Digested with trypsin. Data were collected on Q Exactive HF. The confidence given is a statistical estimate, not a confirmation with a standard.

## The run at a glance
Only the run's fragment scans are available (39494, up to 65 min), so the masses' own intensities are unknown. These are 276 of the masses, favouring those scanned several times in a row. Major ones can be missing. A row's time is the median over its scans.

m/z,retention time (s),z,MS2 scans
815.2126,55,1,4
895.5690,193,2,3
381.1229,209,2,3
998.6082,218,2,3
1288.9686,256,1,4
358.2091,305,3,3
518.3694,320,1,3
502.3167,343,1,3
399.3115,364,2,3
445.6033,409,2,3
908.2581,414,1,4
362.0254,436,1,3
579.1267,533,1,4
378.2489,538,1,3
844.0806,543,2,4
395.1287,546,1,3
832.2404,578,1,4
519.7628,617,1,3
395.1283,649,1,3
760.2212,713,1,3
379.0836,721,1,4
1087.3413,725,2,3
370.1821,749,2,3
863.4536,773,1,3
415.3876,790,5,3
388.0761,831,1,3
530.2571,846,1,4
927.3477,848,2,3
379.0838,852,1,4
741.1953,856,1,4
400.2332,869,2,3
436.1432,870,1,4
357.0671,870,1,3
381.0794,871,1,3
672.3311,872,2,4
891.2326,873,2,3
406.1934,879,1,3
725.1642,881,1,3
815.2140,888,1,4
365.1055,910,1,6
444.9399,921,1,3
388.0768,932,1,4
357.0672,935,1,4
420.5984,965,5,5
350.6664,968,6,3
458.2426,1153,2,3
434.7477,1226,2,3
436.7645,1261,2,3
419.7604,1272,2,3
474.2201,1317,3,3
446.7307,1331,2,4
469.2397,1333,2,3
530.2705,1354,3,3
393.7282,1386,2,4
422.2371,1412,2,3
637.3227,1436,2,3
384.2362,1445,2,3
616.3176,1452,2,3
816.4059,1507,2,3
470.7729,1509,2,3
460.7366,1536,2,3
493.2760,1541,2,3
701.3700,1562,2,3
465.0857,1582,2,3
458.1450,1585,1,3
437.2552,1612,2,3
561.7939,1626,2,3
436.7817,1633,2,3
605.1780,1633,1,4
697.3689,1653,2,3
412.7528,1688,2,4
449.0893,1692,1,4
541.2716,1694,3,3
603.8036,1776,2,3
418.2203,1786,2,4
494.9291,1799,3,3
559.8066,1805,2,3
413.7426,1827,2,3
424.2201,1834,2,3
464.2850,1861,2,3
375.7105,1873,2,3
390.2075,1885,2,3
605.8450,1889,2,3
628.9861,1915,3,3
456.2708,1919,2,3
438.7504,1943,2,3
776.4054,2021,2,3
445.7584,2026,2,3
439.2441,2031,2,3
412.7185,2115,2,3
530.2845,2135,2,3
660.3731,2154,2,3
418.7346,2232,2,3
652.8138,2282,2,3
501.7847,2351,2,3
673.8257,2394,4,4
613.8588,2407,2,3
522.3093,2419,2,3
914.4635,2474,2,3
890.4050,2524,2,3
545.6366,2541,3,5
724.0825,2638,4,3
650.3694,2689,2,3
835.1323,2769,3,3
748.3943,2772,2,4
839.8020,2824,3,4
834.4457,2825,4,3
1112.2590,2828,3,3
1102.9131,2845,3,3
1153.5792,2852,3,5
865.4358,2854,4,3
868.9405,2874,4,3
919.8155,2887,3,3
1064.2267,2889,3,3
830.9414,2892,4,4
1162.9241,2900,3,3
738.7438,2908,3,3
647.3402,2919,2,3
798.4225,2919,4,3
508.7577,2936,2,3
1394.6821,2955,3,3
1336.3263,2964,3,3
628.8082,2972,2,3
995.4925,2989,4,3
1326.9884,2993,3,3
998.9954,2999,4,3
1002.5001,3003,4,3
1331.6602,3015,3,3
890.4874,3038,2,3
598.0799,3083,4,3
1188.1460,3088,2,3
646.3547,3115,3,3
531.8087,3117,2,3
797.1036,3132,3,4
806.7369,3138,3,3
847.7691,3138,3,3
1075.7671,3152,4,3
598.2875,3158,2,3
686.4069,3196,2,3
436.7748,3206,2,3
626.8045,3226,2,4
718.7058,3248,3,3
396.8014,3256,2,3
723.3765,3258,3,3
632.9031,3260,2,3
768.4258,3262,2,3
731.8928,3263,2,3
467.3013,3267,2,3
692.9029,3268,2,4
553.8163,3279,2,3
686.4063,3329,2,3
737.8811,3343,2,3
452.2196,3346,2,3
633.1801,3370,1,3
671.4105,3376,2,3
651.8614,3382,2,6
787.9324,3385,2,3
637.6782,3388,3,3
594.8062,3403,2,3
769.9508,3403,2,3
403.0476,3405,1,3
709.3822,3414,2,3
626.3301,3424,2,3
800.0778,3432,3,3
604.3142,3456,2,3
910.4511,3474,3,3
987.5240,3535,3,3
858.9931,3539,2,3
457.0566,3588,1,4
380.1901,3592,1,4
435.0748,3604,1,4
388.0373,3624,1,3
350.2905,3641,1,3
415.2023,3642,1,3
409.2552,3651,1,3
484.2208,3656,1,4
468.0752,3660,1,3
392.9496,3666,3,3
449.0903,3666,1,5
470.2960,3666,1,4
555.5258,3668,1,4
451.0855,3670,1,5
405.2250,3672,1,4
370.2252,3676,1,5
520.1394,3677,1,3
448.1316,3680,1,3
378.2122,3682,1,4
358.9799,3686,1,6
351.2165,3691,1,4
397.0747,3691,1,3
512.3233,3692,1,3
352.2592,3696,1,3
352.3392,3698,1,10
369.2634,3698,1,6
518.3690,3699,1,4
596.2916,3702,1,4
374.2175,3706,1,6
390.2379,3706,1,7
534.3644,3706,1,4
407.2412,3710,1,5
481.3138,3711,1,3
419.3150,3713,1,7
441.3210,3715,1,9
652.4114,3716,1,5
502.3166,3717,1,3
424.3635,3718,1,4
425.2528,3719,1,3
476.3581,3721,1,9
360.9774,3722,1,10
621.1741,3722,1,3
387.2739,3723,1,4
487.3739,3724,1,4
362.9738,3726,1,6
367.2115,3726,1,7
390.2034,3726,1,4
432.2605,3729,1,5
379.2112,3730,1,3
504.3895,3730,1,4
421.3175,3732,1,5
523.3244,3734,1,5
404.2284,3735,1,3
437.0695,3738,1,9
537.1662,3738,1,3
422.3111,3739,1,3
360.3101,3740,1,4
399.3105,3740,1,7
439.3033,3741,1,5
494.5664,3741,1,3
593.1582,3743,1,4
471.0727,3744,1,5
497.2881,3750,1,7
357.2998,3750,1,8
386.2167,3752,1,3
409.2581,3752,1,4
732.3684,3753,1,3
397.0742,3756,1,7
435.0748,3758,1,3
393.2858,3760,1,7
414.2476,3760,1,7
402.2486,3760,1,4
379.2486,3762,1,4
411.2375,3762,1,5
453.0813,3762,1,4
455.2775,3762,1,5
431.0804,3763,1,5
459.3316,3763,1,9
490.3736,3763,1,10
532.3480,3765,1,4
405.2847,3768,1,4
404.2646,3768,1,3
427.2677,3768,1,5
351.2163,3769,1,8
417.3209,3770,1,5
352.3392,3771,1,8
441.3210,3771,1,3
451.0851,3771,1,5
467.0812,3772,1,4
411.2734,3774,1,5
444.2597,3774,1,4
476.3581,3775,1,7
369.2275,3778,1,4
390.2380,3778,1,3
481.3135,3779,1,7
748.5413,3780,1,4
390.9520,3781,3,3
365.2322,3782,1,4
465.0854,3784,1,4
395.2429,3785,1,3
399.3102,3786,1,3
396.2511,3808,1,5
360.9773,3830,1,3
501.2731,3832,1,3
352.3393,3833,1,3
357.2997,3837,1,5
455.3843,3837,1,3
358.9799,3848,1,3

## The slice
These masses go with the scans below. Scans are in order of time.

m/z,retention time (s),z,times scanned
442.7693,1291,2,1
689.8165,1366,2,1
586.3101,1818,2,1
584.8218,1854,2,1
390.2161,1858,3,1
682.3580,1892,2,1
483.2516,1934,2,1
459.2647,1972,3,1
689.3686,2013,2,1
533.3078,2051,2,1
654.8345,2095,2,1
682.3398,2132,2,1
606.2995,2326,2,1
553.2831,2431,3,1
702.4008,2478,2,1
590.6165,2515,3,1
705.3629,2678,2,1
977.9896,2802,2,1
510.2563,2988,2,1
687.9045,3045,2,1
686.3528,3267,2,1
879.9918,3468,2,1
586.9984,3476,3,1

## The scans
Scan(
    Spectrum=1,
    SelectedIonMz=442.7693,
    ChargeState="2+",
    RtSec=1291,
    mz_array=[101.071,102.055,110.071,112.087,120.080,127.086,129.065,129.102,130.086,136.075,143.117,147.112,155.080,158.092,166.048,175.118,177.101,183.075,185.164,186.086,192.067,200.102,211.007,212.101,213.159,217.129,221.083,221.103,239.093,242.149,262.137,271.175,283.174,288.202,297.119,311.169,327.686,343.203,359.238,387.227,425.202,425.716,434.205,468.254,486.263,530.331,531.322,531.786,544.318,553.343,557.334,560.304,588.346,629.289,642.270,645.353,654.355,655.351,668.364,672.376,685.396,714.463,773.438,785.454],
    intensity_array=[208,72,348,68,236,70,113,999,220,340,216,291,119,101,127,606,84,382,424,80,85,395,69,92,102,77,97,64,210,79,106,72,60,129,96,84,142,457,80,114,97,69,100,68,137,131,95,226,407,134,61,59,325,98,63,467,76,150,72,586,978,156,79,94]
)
Interpreted peaks: 175.118 y1 | 288.202 y2 | 359.238 y3 | 544.318 y5 | 672.376 y6 | 785.454 y7 | 213.159 b2 | 158.092 y1-NH3 | 271.175 y2-NH3 | 655.351 y6-NH3 | 185.164 a2 | 101.071 imm(Q) | 112.087 imm(R-NH3)
Candidate sequences:
1) VLQGQALR (confidence 0.90)

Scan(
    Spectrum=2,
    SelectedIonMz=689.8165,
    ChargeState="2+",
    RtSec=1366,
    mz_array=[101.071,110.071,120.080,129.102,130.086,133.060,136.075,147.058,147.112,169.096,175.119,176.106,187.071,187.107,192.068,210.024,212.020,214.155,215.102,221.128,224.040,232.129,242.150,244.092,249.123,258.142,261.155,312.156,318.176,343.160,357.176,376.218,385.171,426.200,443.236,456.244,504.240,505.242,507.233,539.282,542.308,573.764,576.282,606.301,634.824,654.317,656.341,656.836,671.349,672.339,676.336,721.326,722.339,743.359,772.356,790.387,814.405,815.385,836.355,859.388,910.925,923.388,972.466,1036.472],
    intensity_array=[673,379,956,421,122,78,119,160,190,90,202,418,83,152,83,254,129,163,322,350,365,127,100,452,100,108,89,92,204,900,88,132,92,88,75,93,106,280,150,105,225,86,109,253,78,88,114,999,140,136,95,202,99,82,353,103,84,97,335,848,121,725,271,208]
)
Interpreted peaks: no assignments
Candidate sequences: no peptide assigned

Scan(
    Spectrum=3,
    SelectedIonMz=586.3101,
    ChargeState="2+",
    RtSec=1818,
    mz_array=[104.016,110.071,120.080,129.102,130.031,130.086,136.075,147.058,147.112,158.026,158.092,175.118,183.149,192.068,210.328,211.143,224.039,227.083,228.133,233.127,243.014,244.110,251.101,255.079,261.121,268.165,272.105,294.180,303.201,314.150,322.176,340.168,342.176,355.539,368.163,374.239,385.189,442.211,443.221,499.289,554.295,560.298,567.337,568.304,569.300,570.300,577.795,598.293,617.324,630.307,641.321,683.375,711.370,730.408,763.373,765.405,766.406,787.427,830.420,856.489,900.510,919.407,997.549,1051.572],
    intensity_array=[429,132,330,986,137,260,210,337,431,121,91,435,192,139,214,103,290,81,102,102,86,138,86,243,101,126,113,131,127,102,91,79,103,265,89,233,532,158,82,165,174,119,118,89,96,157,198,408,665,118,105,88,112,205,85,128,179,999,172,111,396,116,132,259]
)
Interpreted peaks: 147.112 y1 | 303.201 y3 | 374.239 y4 | 560.298 y6 | 617.324 y7 | 730.408 y8 | 787.427 y9 | 900.510 y10 | 499.289 y11++ | 272.105 b2 | 385.189 b3 | 442.211 b4 | 129.102 y1-H2O | 130.086 y1-NH3 | 147.058 a1 | 244.110 a2 | 577.795 prec-NH3++ | 228.133 int(GIG) | 268.165 int(PLG)
Candidate sequences:
1) C[+71.0371]PLGIGGEAGVK (confidence 0.90)

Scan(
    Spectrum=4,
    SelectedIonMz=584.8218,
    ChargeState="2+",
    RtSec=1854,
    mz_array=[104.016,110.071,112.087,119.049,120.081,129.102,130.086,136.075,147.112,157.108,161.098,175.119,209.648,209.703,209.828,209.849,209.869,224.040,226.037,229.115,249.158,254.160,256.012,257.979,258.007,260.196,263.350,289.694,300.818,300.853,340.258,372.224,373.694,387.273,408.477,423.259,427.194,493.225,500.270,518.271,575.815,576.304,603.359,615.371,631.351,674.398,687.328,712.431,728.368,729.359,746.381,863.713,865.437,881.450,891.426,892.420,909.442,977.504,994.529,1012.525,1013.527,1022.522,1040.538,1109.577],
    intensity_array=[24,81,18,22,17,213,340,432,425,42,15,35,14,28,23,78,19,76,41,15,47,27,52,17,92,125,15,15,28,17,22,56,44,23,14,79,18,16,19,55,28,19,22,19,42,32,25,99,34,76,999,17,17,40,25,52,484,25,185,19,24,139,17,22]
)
Interpreted peaks: 147.112 y1 | 260.196 y2 | 423.259 y3 | 1012.525 y8 | 254.160 b2 | 518.271 b4 | 631.351 b5 | 746.381 b6 | 373.694 b6++ | 909.442 b7 | 1022.522 b8 | 129.102 y1-H2O | 130.086 y1-NH3 | 994.529 y8-H2O | 728.368 b6-H2O | 729.359 b6-NH3 | 891.426 b7-H2O | 892.420 b7-NH3 | 603.359 a5 | 881.450 a7 | 575.815 prec-H2O++ | 576.304 prec-NH3++ | 229.115 int(LD) | 493.225 int(YTLD) | 112.087 imm(R-NH3) | 136.075 imm(Y) | 1013.527 y8 iso1
Candidate sequences:
1) RPYTLDYIK (confidence 0.99)

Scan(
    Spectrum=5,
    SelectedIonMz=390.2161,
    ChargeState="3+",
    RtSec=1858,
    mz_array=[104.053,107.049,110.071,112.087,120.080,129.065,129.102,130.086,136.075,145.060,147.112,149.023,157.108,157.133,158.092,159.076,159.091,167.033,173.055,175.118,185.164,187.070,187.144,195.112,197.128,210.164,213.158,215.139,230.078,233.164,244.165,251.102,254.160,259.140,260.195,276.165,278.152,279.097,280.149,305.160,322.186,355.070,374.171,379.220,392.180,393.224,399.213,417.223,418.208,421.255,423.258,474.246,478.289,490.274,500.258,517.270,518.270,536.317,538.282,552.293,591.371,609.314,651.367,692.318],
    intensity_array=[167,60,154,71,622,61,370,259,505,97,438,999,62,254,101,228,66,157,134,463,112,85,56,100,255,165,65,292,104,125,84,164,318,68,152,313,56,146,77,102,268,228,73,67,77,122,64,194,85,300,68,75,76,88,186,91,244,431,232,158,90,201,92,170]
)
Same neutral mass as scan 4, in a different charge state and at about the same time. Recurring here: scan 4's b2, b4, y1, y2 and y3.
Interpreted peaks: 147.112 y1 | 260.195 y2 | 423.258 y3 | 538.282 y4 | 651.367 y5 | 254.160 b2 | 417.223 b3 | 518.270 b4 | 129.102 y1-H2O | 130.086 y1-NH3 | 399.213 b3-H2O | 500.258 b4-H2O | 490.274 a4 | 392.180 int(LDY) | 112.087 imm(R-NH3) | 136.075 imm(Y)
Candidate sequences:
1) RPYTLDYIK (confidence 0.99)
Probably mixed in: DGGMVFR (2+, m/z 391.19): 173.055 b2 | 175.118 y1 | 230.078 b3 | 322.186 y2 | 421.255 y3 | 552.293 y4 | 609.314 y5

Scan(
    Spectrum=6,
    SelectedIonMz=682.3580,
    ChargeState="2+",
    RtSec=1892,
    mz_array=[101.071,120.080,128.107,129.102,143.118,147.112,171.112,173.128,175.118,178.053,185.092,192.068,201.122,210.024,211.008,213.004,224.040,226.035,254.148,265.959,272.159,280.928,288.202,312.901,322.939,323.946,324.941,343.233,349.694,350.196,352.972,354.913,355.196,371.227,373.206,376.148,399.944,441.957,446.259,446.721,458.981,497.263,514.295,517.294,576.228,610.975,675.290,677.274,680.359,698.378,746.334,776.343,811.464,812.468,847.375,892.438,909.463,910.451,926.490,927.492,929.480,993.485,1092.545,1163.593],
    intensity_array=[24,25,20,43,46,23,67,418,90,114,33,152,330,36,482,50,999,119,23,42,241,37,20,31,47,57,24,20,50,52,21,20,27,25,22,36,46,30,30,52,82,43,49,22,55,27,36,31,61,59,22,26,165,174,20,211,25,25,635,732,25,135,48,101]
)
Interpreted peaks: 147.112 y1 | 446.259 y4 | 517.294 y5 | 680.359 y6 | 892.438 y8 | 446.721 y8++ | 993.485 y9 | 1092.545 y10 | 1163.593 y11 | 201.122 b2 | 272.159 b3 | 371.227 b4 | 129.102 y1-H2O | 254.148 b3-H2O | 173.128 a2 | 343.233 a4 | 376.148 int(PDY) | 576.228 int(PDYAE)
Candidate sequences:
1) TVAVTPDYAEVAK (confidence 0.99)

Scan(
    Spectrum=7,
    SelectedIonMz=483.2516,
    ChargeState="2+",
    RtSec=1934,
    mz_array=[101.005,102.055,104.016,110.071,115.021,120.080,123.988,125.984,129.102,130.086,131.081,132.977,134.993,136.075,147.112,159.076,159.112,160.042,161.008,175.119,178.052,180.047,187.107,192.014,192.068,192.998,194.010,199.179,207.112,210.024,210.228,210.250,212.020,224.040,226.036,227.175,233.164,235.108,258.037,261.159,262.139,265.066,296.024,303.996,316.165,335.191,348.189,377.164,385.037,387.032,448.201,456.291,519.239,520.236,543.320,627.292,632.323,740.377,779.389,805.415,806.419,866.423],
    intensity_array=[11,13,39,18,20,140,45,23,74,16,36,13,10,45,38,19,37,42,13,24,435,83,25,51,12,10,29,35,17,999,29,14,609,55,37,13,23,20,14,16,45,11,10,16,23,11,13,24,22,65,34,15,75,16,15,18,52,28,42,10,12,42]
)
Interpreted peaks: 147.112 y1 | 262.139 y2 | 377.164 y3 | 448.201 y4 | 519.239 y5 | 632.323 y6 | 779.389 y7 | 866.423 y8 | 187.107 b2 | 129.102 y1-H2O | 130.086 y1-NH3 | 316.165 b3-H2O | 159.112 a2 | 120.080 imm(F)
Candidate sequences:
1) VSFLAADDK (confidence 0.99)

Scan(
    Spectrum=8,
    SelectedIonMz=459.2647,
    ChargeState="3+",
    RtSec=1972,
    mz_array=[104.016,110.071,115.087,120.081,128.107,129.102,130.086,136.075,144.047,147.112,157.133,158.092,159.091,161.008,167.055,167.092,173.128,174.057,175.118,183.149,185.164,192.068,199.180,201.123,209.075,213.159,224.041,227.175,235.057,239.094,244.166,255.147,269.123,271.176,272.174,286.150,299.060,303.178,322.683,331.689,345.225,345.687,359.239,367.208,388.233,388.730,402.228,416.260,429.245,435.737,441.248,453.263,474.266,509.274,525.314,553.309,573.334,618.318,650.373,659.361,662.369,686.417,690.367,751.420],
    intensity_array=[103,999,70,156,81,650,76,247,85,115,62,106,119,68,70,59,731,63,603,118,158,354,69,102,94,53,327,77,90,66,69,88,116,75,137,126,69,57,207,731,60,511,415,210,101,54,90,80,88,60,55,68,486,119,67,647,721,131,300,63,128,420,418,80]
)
Interpreted peaks: 175.118 y1 | 359.239 y3 | 474.266 y4 | 573.334 y5 | 686.417 y6 | 286.150 b2 | 553.309 b5 | 690.367 b6 | 345.687 b6++ | 402.228 b7++ | 509.274 b9++ | 158.092 y1-NH3 | 271.176 y2-NH3 | 269.123 b2-NH3 | 525.314 a5 | 662.369 a6 | 453.263 prec-H2O+++ | 185.164 int(LV-CO) | 213.159 int(LV) | 110.071 imm(H)
Candidate sequences:
1) ERPIGHLVDALR (confidence 0.99)

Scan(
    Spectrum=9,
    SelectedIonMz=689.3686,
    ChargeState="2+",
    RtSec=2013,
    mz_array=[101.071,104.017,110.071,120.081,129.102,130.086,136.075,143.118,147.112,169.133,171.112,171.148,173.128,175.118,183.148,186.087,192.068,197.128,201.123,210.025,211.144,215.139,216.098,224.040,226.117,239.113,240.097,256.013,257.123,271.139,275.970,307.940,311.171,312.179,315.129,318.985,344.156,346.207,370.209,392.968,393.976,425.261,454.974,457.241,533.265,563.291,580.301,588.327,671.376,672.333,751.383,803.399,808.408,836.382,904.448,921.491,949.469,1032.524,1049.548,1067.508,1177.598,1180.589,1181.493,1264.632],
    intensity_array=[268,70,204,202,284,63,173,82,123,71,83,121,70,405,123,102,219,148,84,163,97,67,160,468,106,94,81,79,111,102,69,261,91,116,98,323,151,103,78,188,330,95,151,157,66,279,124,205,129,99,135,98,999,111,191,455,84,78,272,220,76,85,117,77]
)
Interpreted peaks: 175.118 y1 | 312.179 y2 | 425.261 y3 | 588.327 y4 | 751.383 y5 | 808.408 y6 | 921.491 y7 | 1049.548 y8 | 1177.598 y9 | 1264.632 y10 | 201.123 b2 | 457.241 b4 | 1032.524 y8-NH3 | 311.171 b3-H2O | 173.128 a2 | 344.156 int(SQQ) | 370.209 int(QQI) | 101.071 imm(Q) | 110.071 imm(H) | 136.075 imm(Y)
Candidate sequences:
1) ISQQIGYYLHR (confidence 0.99)

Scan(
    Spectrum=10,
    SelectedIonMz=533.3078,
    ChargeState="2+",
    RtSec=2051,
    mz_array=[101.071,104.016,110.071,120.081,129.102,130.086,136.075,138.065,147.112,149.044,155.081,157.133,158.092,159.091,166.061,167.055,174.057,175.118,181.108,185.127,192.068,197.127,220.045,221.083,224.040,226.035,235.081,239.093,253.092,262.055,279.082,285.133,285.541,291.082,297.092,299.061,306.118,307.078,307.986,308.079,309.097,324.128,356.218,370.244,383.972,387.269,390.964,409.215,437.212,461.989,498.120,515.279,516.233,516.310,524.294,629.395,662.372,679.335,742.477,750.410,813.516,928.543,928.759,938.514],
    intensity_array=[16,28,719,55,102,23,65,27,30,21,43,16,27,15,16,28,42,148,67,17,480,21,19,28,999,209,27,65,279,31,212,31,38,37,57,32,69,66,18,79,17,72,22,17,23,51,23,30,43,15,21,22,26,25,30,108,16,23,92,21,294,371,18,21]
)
Interpreted peaks: 175.118 y1 | 387.269 y3 | 516.310 y4 | 629.395 y5 | 742.477 y6 | 813.516 y7 | 928.543 y8 | 253.092 b2 | 324.128 b3 | 437.212 b4 | 679.335 b6 | 158.092 y1-NH3 | 370.244 y3-NH3 | 235.081 b2-H2O | 306.118 b3-H2O | 409.215 a4 | 524.294 prec-H2O++ | 157.133 int(AI-CO) | 185.127 int(AI) | 356.218 int(IIE) | 110.071 imm(H)
Candidate sequences:
1) HDAIIELVR (confidence 0.99)

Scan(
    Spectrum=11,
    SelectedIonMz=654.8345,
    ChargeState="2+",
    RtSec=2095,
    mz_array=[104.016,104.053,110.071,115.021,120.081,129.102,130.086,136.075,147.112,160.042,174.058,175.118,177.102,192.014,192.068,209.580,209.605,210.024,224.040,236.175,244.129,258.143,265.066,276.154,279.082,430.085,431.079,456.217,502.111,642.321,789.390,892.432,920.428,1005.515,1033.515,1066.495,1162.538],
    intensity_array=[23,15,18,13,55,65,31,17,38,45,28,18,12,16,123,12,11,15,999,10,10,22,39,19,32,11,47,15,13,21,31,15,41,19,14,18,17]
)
Interpreted peaks: 147.112 y1 | 276.154 y2 | 456.217 b4 | 642.321 b6 | 789.390 b7 | 920.428 b8 | 1033.515 b9 | 1162.538 b10 | 129.102 y1-H2O | 130.086 y1-NH3 | 258.143 y2-H2O | 892.432 a8 | 1005.515 a9 | 104.053 imm(M) | 120.081 imm(F)
Candidate sequences:
1) RSPDSVFMLEK (confidence 0.99)

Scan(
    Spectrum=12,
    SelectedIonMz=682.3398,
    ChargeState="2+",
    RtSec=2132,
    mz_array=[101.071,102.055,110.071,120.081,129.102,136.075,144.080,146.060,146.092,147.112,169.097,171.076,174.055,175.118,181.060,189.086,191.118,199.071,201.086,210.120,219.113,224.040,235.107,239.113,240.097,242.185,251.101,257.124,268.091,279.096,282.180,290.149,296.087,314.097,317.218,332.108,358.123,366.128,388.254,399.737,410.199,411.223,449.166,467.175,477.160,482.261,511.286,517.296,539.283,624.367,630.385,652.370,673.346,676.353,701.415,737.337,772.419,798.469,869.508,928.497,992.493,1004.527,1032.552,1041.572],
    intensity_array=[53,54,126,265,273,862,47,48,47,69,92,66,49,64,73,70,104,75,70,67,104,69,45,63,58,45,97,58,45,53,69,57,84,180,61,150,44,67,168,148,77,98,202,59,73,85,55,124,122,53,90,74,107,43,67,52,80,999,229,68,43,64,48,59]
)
Interpreted peaks: 147.112 y1 | 317.218 y3 | 388.254 y4 | 517.296 y5 | 630.385 y6 | 701.415 y7 | 798.469 y8 | 399.737 y8++ | 869.508 y9 | 332.108 b3 | 129.102 y1-H2O | 242.185 y2-H2O | 199.071 b2-H2O | 314.097 b3-H2O | 477.160 b4-H2O | 102.055 a1 | 189.086 a2 | 169.097 int(AP) | 201.086 int(EA) | 235.107 int(YA) | 251.101 int(DY-CO) | 279.096 int(DY) | 282.180 int(PAI) | 366.128 int(SDY) | 411.223 int(PAIE) | 482.261 int(PAIEA) | 539.283 int(PAIEAG) | 136.075 imm(Y)
Candidate sequences:
1) ESDYAPAIEAGIK (confidence 0.99)

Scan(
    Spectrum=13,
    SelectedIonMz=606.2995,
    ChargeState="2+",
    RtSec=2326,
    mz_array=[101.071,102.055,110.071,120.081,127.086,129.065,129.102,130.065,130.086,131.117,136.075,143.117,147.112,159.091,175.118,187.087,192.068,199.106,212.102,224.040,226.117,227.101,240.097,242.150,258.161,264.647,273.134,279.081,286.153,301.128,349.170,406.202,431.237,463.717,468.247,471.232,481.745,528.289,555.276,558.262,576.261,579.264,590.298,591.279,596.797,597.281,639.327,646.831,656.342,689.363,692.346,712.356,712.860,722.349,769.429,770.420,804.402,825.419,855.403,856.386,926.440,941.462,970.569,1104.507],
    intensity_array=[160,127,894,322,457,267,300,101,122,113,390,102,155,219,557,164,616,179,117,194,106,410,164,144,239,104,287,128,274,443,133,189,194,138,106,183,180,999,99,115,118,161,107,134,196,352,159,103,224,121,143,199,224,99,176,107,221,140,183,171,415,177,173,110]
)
Interpreted peaks: 147.112 y1 | 349.170 y3 | 579.264 y5 | 692.346 y6 | 855.403 y7 | 926.440 y8 | 286.153 b2 | 129.102 y1-H2O | 130.086 y1-NH3 | 258.161 a2 | 102.055 imm(E) | 136.075 imm(Y) | 159.091 imm(W)
Candidate sequences:
1) VWAYLTESDK (confidence 0.99)
Probably mixed in: HYGLSPLGHFTVNPEIQPGAQR (4+, m/z 605.31): 175.118 y1 | 301.128 b2 | 431.237 y4 | 471.232 b4 | 528.289 y5 | 558.262 b5 | 656.342 y6 | 769.429 y7 | 825.419 b8

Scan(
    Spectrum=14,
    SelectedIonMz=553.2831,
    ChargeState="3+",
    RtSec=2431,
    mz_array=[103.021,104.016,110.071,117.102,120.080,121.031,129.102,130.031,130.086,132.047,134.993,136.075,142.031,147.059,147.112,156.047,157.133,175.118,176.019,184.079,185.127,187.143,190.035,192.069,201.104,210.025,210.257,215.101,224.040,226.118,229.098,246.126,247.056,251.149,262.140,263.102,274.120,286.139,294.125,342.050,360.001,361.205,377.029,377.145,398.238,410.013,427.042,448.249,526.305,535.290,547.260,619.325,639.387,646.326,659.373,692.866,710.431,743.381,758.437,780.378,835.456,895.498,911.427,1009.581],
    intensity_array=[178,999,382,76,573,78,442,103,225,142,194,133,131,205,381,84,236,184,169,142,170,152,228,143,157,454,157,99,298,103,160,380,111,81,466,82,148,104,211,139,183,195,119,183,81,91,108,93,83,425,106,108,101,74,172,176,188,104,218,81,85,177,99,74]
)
Interpreted peaks: 147.112 y1 | 262.140 y2 | 361.205 y3 | 659.373 y6 | 758.437 y7 | 895.498 y8 | 448.249 y8++ | 619.325 y11++ | 692.866 y12++ | 274.120 b2 | 129.102 y1-H2O | 130.086 y1-NH3 | 246.126 a2 | 377.145 int(FND) | 398.238 int(VNAL) | 110.071 imm(H) | 120.080 imm(F)
Candidate sequences:
1) VC[+71.0371]FNDLHVNALVDK (confidence 0.90)

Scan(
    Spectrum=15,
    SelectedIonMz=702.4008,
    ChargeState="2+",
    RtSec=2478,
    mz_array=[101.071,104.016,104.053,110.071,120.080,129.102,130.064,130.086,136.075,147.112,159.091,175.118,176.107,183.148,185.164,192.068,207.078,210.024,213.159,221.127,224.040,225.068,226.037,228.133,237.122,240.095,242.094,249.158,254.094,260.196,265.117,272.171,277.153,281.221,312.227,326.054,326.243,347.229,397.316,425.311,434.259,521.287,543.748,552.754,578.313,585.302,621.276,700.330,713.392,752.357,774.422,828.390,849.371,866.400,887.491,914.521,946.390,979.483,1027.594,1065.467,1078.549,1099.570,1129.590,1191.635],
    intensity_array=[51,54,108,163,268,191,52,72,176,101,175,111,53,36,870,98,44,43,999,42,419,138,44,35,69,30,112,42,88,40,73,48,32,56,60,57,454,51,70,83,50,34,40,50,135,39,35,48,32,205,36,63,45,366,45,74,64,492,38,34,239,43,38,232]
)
Interpreted peaks: 147.112 y1 | 260.196 y2 | 347.229 y3 | 434.259 y4 | 521.287 y5 | 578.313 y6 | 752.357 y7 | 866.400 y8 | 979.483 y9 | 1078.549 y10 | 1191.635 y11 | 213.159 b2 | 326.243 b3 | 425.311 b4 | 129.102 y1-H2O | 130.086 y1-NH3 | 849.371 y8-NH3 | 185.164 a2 | 397.316 a4 | 228.133 int(LN) | 312.227 int(VLV)
Candidate sequences:
1) LVLVLNC[+71.0371]GSSSLK (confidence 0.90)

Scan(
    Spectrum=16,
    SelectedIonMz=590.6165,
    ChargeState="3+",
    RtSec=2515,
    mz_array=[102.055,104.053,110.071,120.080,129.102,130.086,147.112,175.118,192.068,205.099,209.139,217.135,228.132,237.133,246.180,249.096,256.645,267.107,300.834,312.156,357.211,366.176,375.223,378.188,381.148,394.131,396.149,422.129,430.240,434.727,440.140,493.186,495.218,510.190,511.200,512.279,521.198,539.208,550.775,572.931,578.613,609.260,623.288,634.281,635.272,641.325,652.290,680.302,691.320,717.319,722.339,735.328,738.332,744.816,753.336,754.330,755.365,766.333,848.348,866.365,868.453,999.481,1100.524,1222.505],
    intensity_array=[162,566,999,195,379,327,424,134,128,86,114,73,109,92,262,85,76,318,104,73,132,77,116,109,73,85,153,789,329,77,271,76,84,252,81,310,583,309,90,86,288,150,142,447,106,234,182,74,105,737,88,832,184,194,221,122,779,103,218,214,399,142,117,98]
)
Interpreted peaks: no assignments
Candidate sequences: no reliable match

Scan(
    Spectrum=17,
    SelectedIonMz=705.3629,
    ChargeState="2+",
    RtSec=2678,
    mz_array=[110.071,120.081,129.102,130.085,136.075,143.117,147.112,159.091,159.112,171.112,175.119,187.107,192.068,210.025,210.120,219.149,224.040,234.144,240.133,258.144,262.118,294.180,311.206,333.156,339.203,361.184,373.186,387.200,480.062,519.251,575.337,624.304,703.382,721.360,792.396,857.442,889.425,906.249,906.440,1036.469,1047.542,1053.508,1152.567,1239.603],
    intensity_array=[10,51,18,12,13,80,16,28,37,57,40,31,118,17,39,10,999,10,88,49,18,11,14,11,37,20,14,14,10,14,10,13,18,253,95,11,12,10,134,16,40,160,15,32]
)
Interpreted peaks: 175.119 y1 | 624.304 y5 | 721.360 y6 | 361.184 y6++ | 792.396 y7 | 906.440 y8 | 1053.508 y9 | 1152.567 y10 | 1239.603 y11 | 171.112 b2 | 258.144 b3 | 240.133 b3-H2O | 339.203 b4-H2O | 143.117 a2 | 159.112 int(SV-CO) | 187.107 int(SV) | 262.118 int(FN) | 333.156 int(FNA) | 120.081 imm(F)
Candidate sequences:
1) GISVFNAPFSNTR (confidence 0.75)

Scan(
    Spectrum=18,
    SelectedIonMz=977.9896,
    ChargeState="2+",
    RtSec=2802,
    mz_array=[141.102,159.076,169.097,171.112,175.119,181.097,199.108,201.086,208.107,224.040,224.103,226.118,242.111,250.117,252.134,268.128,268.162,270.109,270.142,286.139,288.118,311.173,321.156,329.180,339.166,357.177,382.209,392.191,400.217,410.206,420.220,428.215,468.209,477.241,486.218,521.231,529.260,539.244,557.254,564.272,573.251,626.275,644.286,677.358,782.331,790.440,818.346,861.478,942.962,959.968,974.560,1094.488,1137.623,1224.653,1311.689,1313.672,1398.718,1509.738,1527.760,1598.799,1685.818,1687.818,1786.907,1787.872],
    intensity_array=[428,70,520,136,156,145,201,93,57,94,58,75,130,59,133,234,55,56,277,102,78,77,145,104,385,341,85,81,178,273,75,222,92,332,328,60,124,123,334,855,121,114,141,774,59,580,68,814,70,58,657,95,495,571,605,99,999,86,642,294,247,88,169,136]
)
Interpreted peaks: 175.119 y1 | 420.220 y4 | 477.241 y5 | 564.272 y6 | 677.358 y7 | 790.440 y8 | 861.478 y9 | 974.560 y10 | 1137.623 y11 | 1224.653 y12 | 1311.689 y13 | 1398.718 y14 | 1527.760 y15 | 1598.799 y16 | 1685.818 y17 | 169.097 b2 | 270.142 b3 | 357.177 b4 | 428.215 b5 | 557.254 b6 | 644.286 b7 | 818.346 b9 | 1094.488 b11 | 1509.738 y15-H2O | 252.134 b3-H2O | 339.166 b4-H2O | 410.206 b5-H2O | 539.244 b6-H2O | 626.275 b7-H2O | 141.102 a2 | 329.180 a4 | 400.217 a5 | 529.260 a6 | 159.076 int(SA) | 171.112 int(PT-CO) | 181.097 int(PT-H2O) | 199.108 int(PT) | 201.086 int(AE) | 268.128 int(PTS-H2O) | 270.109 int(SAE-H2O) | 286.139 int(PTS) | 288.118 int(SAE) | 486.218 int(PTSAE) | 573.251 int(PTSAES)
Candidate sequences:
1) APTSAESSSYLALLSGGSTR (confidence 0.99)

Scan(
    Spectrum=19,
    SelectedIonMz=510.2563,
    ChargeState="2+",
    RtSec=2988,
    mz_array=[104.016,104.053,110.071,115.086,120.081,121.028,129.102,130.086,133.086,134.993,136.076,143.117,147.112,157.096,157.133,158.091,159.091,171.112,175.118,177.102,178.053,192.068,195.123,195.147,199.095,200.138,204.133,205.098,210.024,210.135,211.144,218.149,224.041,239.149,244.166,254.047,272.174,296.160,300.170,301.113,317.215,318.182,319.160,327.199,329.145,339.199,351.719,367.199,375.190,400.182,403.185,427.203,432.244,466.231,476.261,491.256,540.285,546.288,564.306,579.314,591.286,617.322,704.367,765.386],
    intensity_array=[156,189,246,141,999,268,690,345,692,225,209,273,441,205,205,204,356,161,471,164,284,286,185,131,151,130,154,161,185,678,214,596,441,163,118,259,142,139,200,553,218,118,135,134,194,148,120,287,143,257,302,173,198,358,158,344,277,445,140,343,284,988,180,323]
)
Interpreted peaks: no assignments
Candidate sequences: no reliable match

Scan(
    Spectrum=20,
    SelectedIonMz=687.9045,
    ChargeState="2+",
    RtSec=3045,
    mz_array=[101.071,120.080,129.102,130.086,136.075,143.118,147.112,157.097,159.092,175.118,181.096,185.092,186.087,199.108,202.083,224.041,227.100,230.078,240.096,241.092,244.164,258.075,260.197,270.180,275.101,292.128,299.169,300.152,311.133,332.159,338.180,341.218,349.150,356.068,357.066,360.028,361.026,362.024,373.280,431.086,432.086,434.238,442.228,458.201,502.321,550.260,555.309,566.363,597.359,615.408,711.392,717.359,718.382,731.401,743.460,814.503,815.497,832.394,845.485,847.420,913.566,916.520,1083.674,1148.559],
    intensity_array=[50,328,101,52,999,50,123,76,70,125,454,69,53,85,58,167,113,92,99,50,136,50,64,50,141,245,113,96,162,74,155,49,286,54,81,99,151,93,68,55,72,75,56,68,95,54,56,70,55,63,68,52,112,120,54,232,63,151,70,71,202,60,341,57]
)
Interpreted peaks: 147.112 y1 | 260.197 y2 | 373.280 y3 | 502.321 y4 | 615.408 y5 | 743.460 y6 | 814.503 y7 | 913.566 y8 | 1083.674 y10 | 292.128 b2 | 349.150 b3 | 129.102 y1-H2O | 130.086 y1-NH3 | 597.359 y11-H2O++ | 275.101 b2-NH3 | 270.180 int(GLV) | 299.169 int(QGL) | 341.218 int(GLVA) | 442.228 int(AQIE) | 101.071 imm(Q) | 136.075 imm(Y)
Candidate sequences:
1) YQGLVAQIELLK (confidence 0.99)

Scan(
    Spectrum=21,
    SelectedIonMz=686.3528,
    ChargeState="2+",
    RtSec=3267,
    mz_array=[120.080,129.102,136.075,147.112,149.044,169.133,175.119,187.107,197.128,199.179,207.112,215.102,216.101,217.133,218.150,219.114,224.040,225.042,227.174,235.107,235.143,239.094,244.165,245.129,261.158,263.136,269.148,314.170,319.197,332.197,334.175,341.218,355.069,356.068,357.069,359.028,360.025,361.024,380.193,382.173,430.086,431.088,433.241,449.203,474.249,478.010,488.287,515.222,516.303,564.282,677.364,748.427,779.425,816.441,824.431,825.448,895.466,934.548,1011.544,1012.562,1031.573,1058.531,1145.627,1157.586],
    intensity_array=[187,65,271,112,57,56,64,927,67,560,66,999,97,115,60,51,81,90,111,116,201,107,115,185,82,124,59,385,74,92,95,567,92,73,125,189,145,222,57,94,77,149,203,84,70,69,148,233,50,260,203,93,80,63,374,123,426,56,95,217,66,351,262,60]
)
Interpreted peaks: 147.112 y1 | 218.150 y2 | 319.197 y3 | 433.241 y4 | 564.282 y5 | 677.364 y6 | 824.431 y7 | 895.466 y8 | 1058.531 y9 | 1157.586 y10 | 215.102 b2 | 314.170 b3 | 129.102 y1-H2O | 187.107 a2 | 207.112 int(YA-CO) | 219.114 int(AF) | 235.107 int(YA) | 235.143 int(VY-CO) | 245.129 int(LM) | 261.158 int(FL) | 263.136 int(VY) | 332.197 int(AFL) | 334.175 int(VYA) | 382.173 int(YAF) | 120.080 imm(F) | 136.075 imm(Y)
Candidate sequences:
1) DVVYAFLMNTAK (confidence 0.99)

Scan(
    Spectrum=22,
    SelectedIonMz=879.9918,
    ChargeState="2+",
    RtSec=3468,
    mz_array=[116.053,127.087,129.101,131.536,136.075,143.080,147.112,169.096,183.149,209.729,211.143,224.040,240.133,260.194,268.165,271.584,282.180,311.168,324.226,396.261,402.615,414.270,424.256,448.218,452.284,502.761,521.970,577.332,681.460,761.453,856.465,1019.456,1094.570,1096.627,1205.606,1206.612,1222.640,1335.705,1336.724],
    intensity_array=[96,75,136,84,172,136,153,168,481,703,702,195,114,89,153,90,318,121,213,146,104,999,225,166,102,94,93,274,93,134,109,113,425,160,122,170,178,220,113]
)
Interpreted peaks: 147.112 y1 | 260.194 y2 | 414.270 y4 | 577.332 y5 | 761.453 y7 | 1094.570 y10 | 1222.640 y11 | 1335.705 y12 | 143.080 b2 | 311.168 b4 | 424.256 b5 | 129.101 y1-H2O | 396.261 y4-H2O | 1205.606 y11-NH3 | 240.133 int(AAP) | 268.165 int(PGI) | 282.180 int(APL) | 324.226 int(PLI) | 452.284 int(PLIQ) | 136.075 imm(Y) | 1206.612 y11-NH3 iso1
Candidate sequences:
1) AAAPLIQGFEALYPGIK (confidence 0.98)

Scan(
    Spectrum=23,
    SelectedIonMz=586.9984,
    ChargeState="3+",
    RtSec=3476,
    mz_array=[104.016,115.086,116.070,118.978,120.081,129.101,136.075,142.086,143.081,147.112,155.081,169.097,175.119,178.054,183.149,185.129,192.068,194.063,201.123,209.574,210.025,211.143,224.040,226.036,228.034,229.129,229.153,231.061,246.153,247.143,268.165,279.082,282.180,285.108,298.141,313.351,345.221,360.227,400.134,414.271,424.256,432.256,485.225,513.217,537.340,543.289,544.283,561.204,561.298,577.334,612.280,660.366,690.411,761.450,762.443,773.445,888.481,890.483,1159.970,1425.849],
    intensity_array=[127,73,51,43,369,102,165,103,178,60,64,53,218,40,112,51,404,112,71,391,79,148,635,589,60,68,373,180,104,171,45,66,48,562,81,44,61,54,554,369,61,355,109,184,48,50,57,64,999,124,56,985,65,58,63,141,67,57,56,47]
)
Same neutral mass as scan 22, at another charge and at about the same time. Shared peaks include scan 22's b2, b5, y1, y4, y5 and y7.
Interpreted peaks: 147.112 y1 | 414.271 y4 | 577.334 y5 | 690.411 y6 | 761.450 y7 | 890.483 y8 | 773.445 y14++ | 143.081 b2 | 424.256 b5 | 537.340 b6 | 129.101 y1-H2O | 115.086 a2 | 120.081 imm(F) | 136.075 imm(Y)
Candidate sequences:
1) AAAPLIQGFEALYPGIK (confidence 0.99)

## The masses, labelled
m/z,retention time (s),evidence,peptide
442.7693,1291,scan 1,VLQGQALR
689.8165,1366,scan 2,not assigned
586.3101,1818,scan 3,C[+71.0371]PLGIGGEAGVK
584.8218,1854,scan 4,RPYTLDYIK
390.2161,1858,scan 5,RPYTLDYIK
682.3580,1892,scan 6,TVAVTPDYAEVAK
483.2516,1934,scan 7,VSFLAADDK
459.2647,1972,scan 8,ERPIGHLVDALR
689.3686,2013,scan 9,ISQQIGYYLHR
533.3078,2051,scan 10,HDAIIELVR
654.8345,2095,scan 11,RSPDSVFMLEK
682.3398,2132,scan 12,ESDYAPAIEAGIK
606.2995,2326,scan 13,VWAYLTESDK
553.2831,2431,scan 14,VC[+71.0371]FNDLHVNALVDK
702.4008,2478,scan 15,LVLVLNC[+71.0371]GSSSLK
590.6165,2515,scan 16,not assigned
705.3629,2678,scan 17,GISVFNAPFSNTR (uncertain)
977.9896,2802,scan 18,APTSAESSSYLALLSGGSTR
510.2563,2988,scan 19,not assigned
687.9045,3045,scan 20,YQGLVAQIELLK
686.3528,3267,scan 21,DVVYAFLMNTAK
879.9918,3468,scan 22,AAAPLIQGFEALYPGIK
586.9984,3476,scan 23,AAAPLIQGFEALYPGIK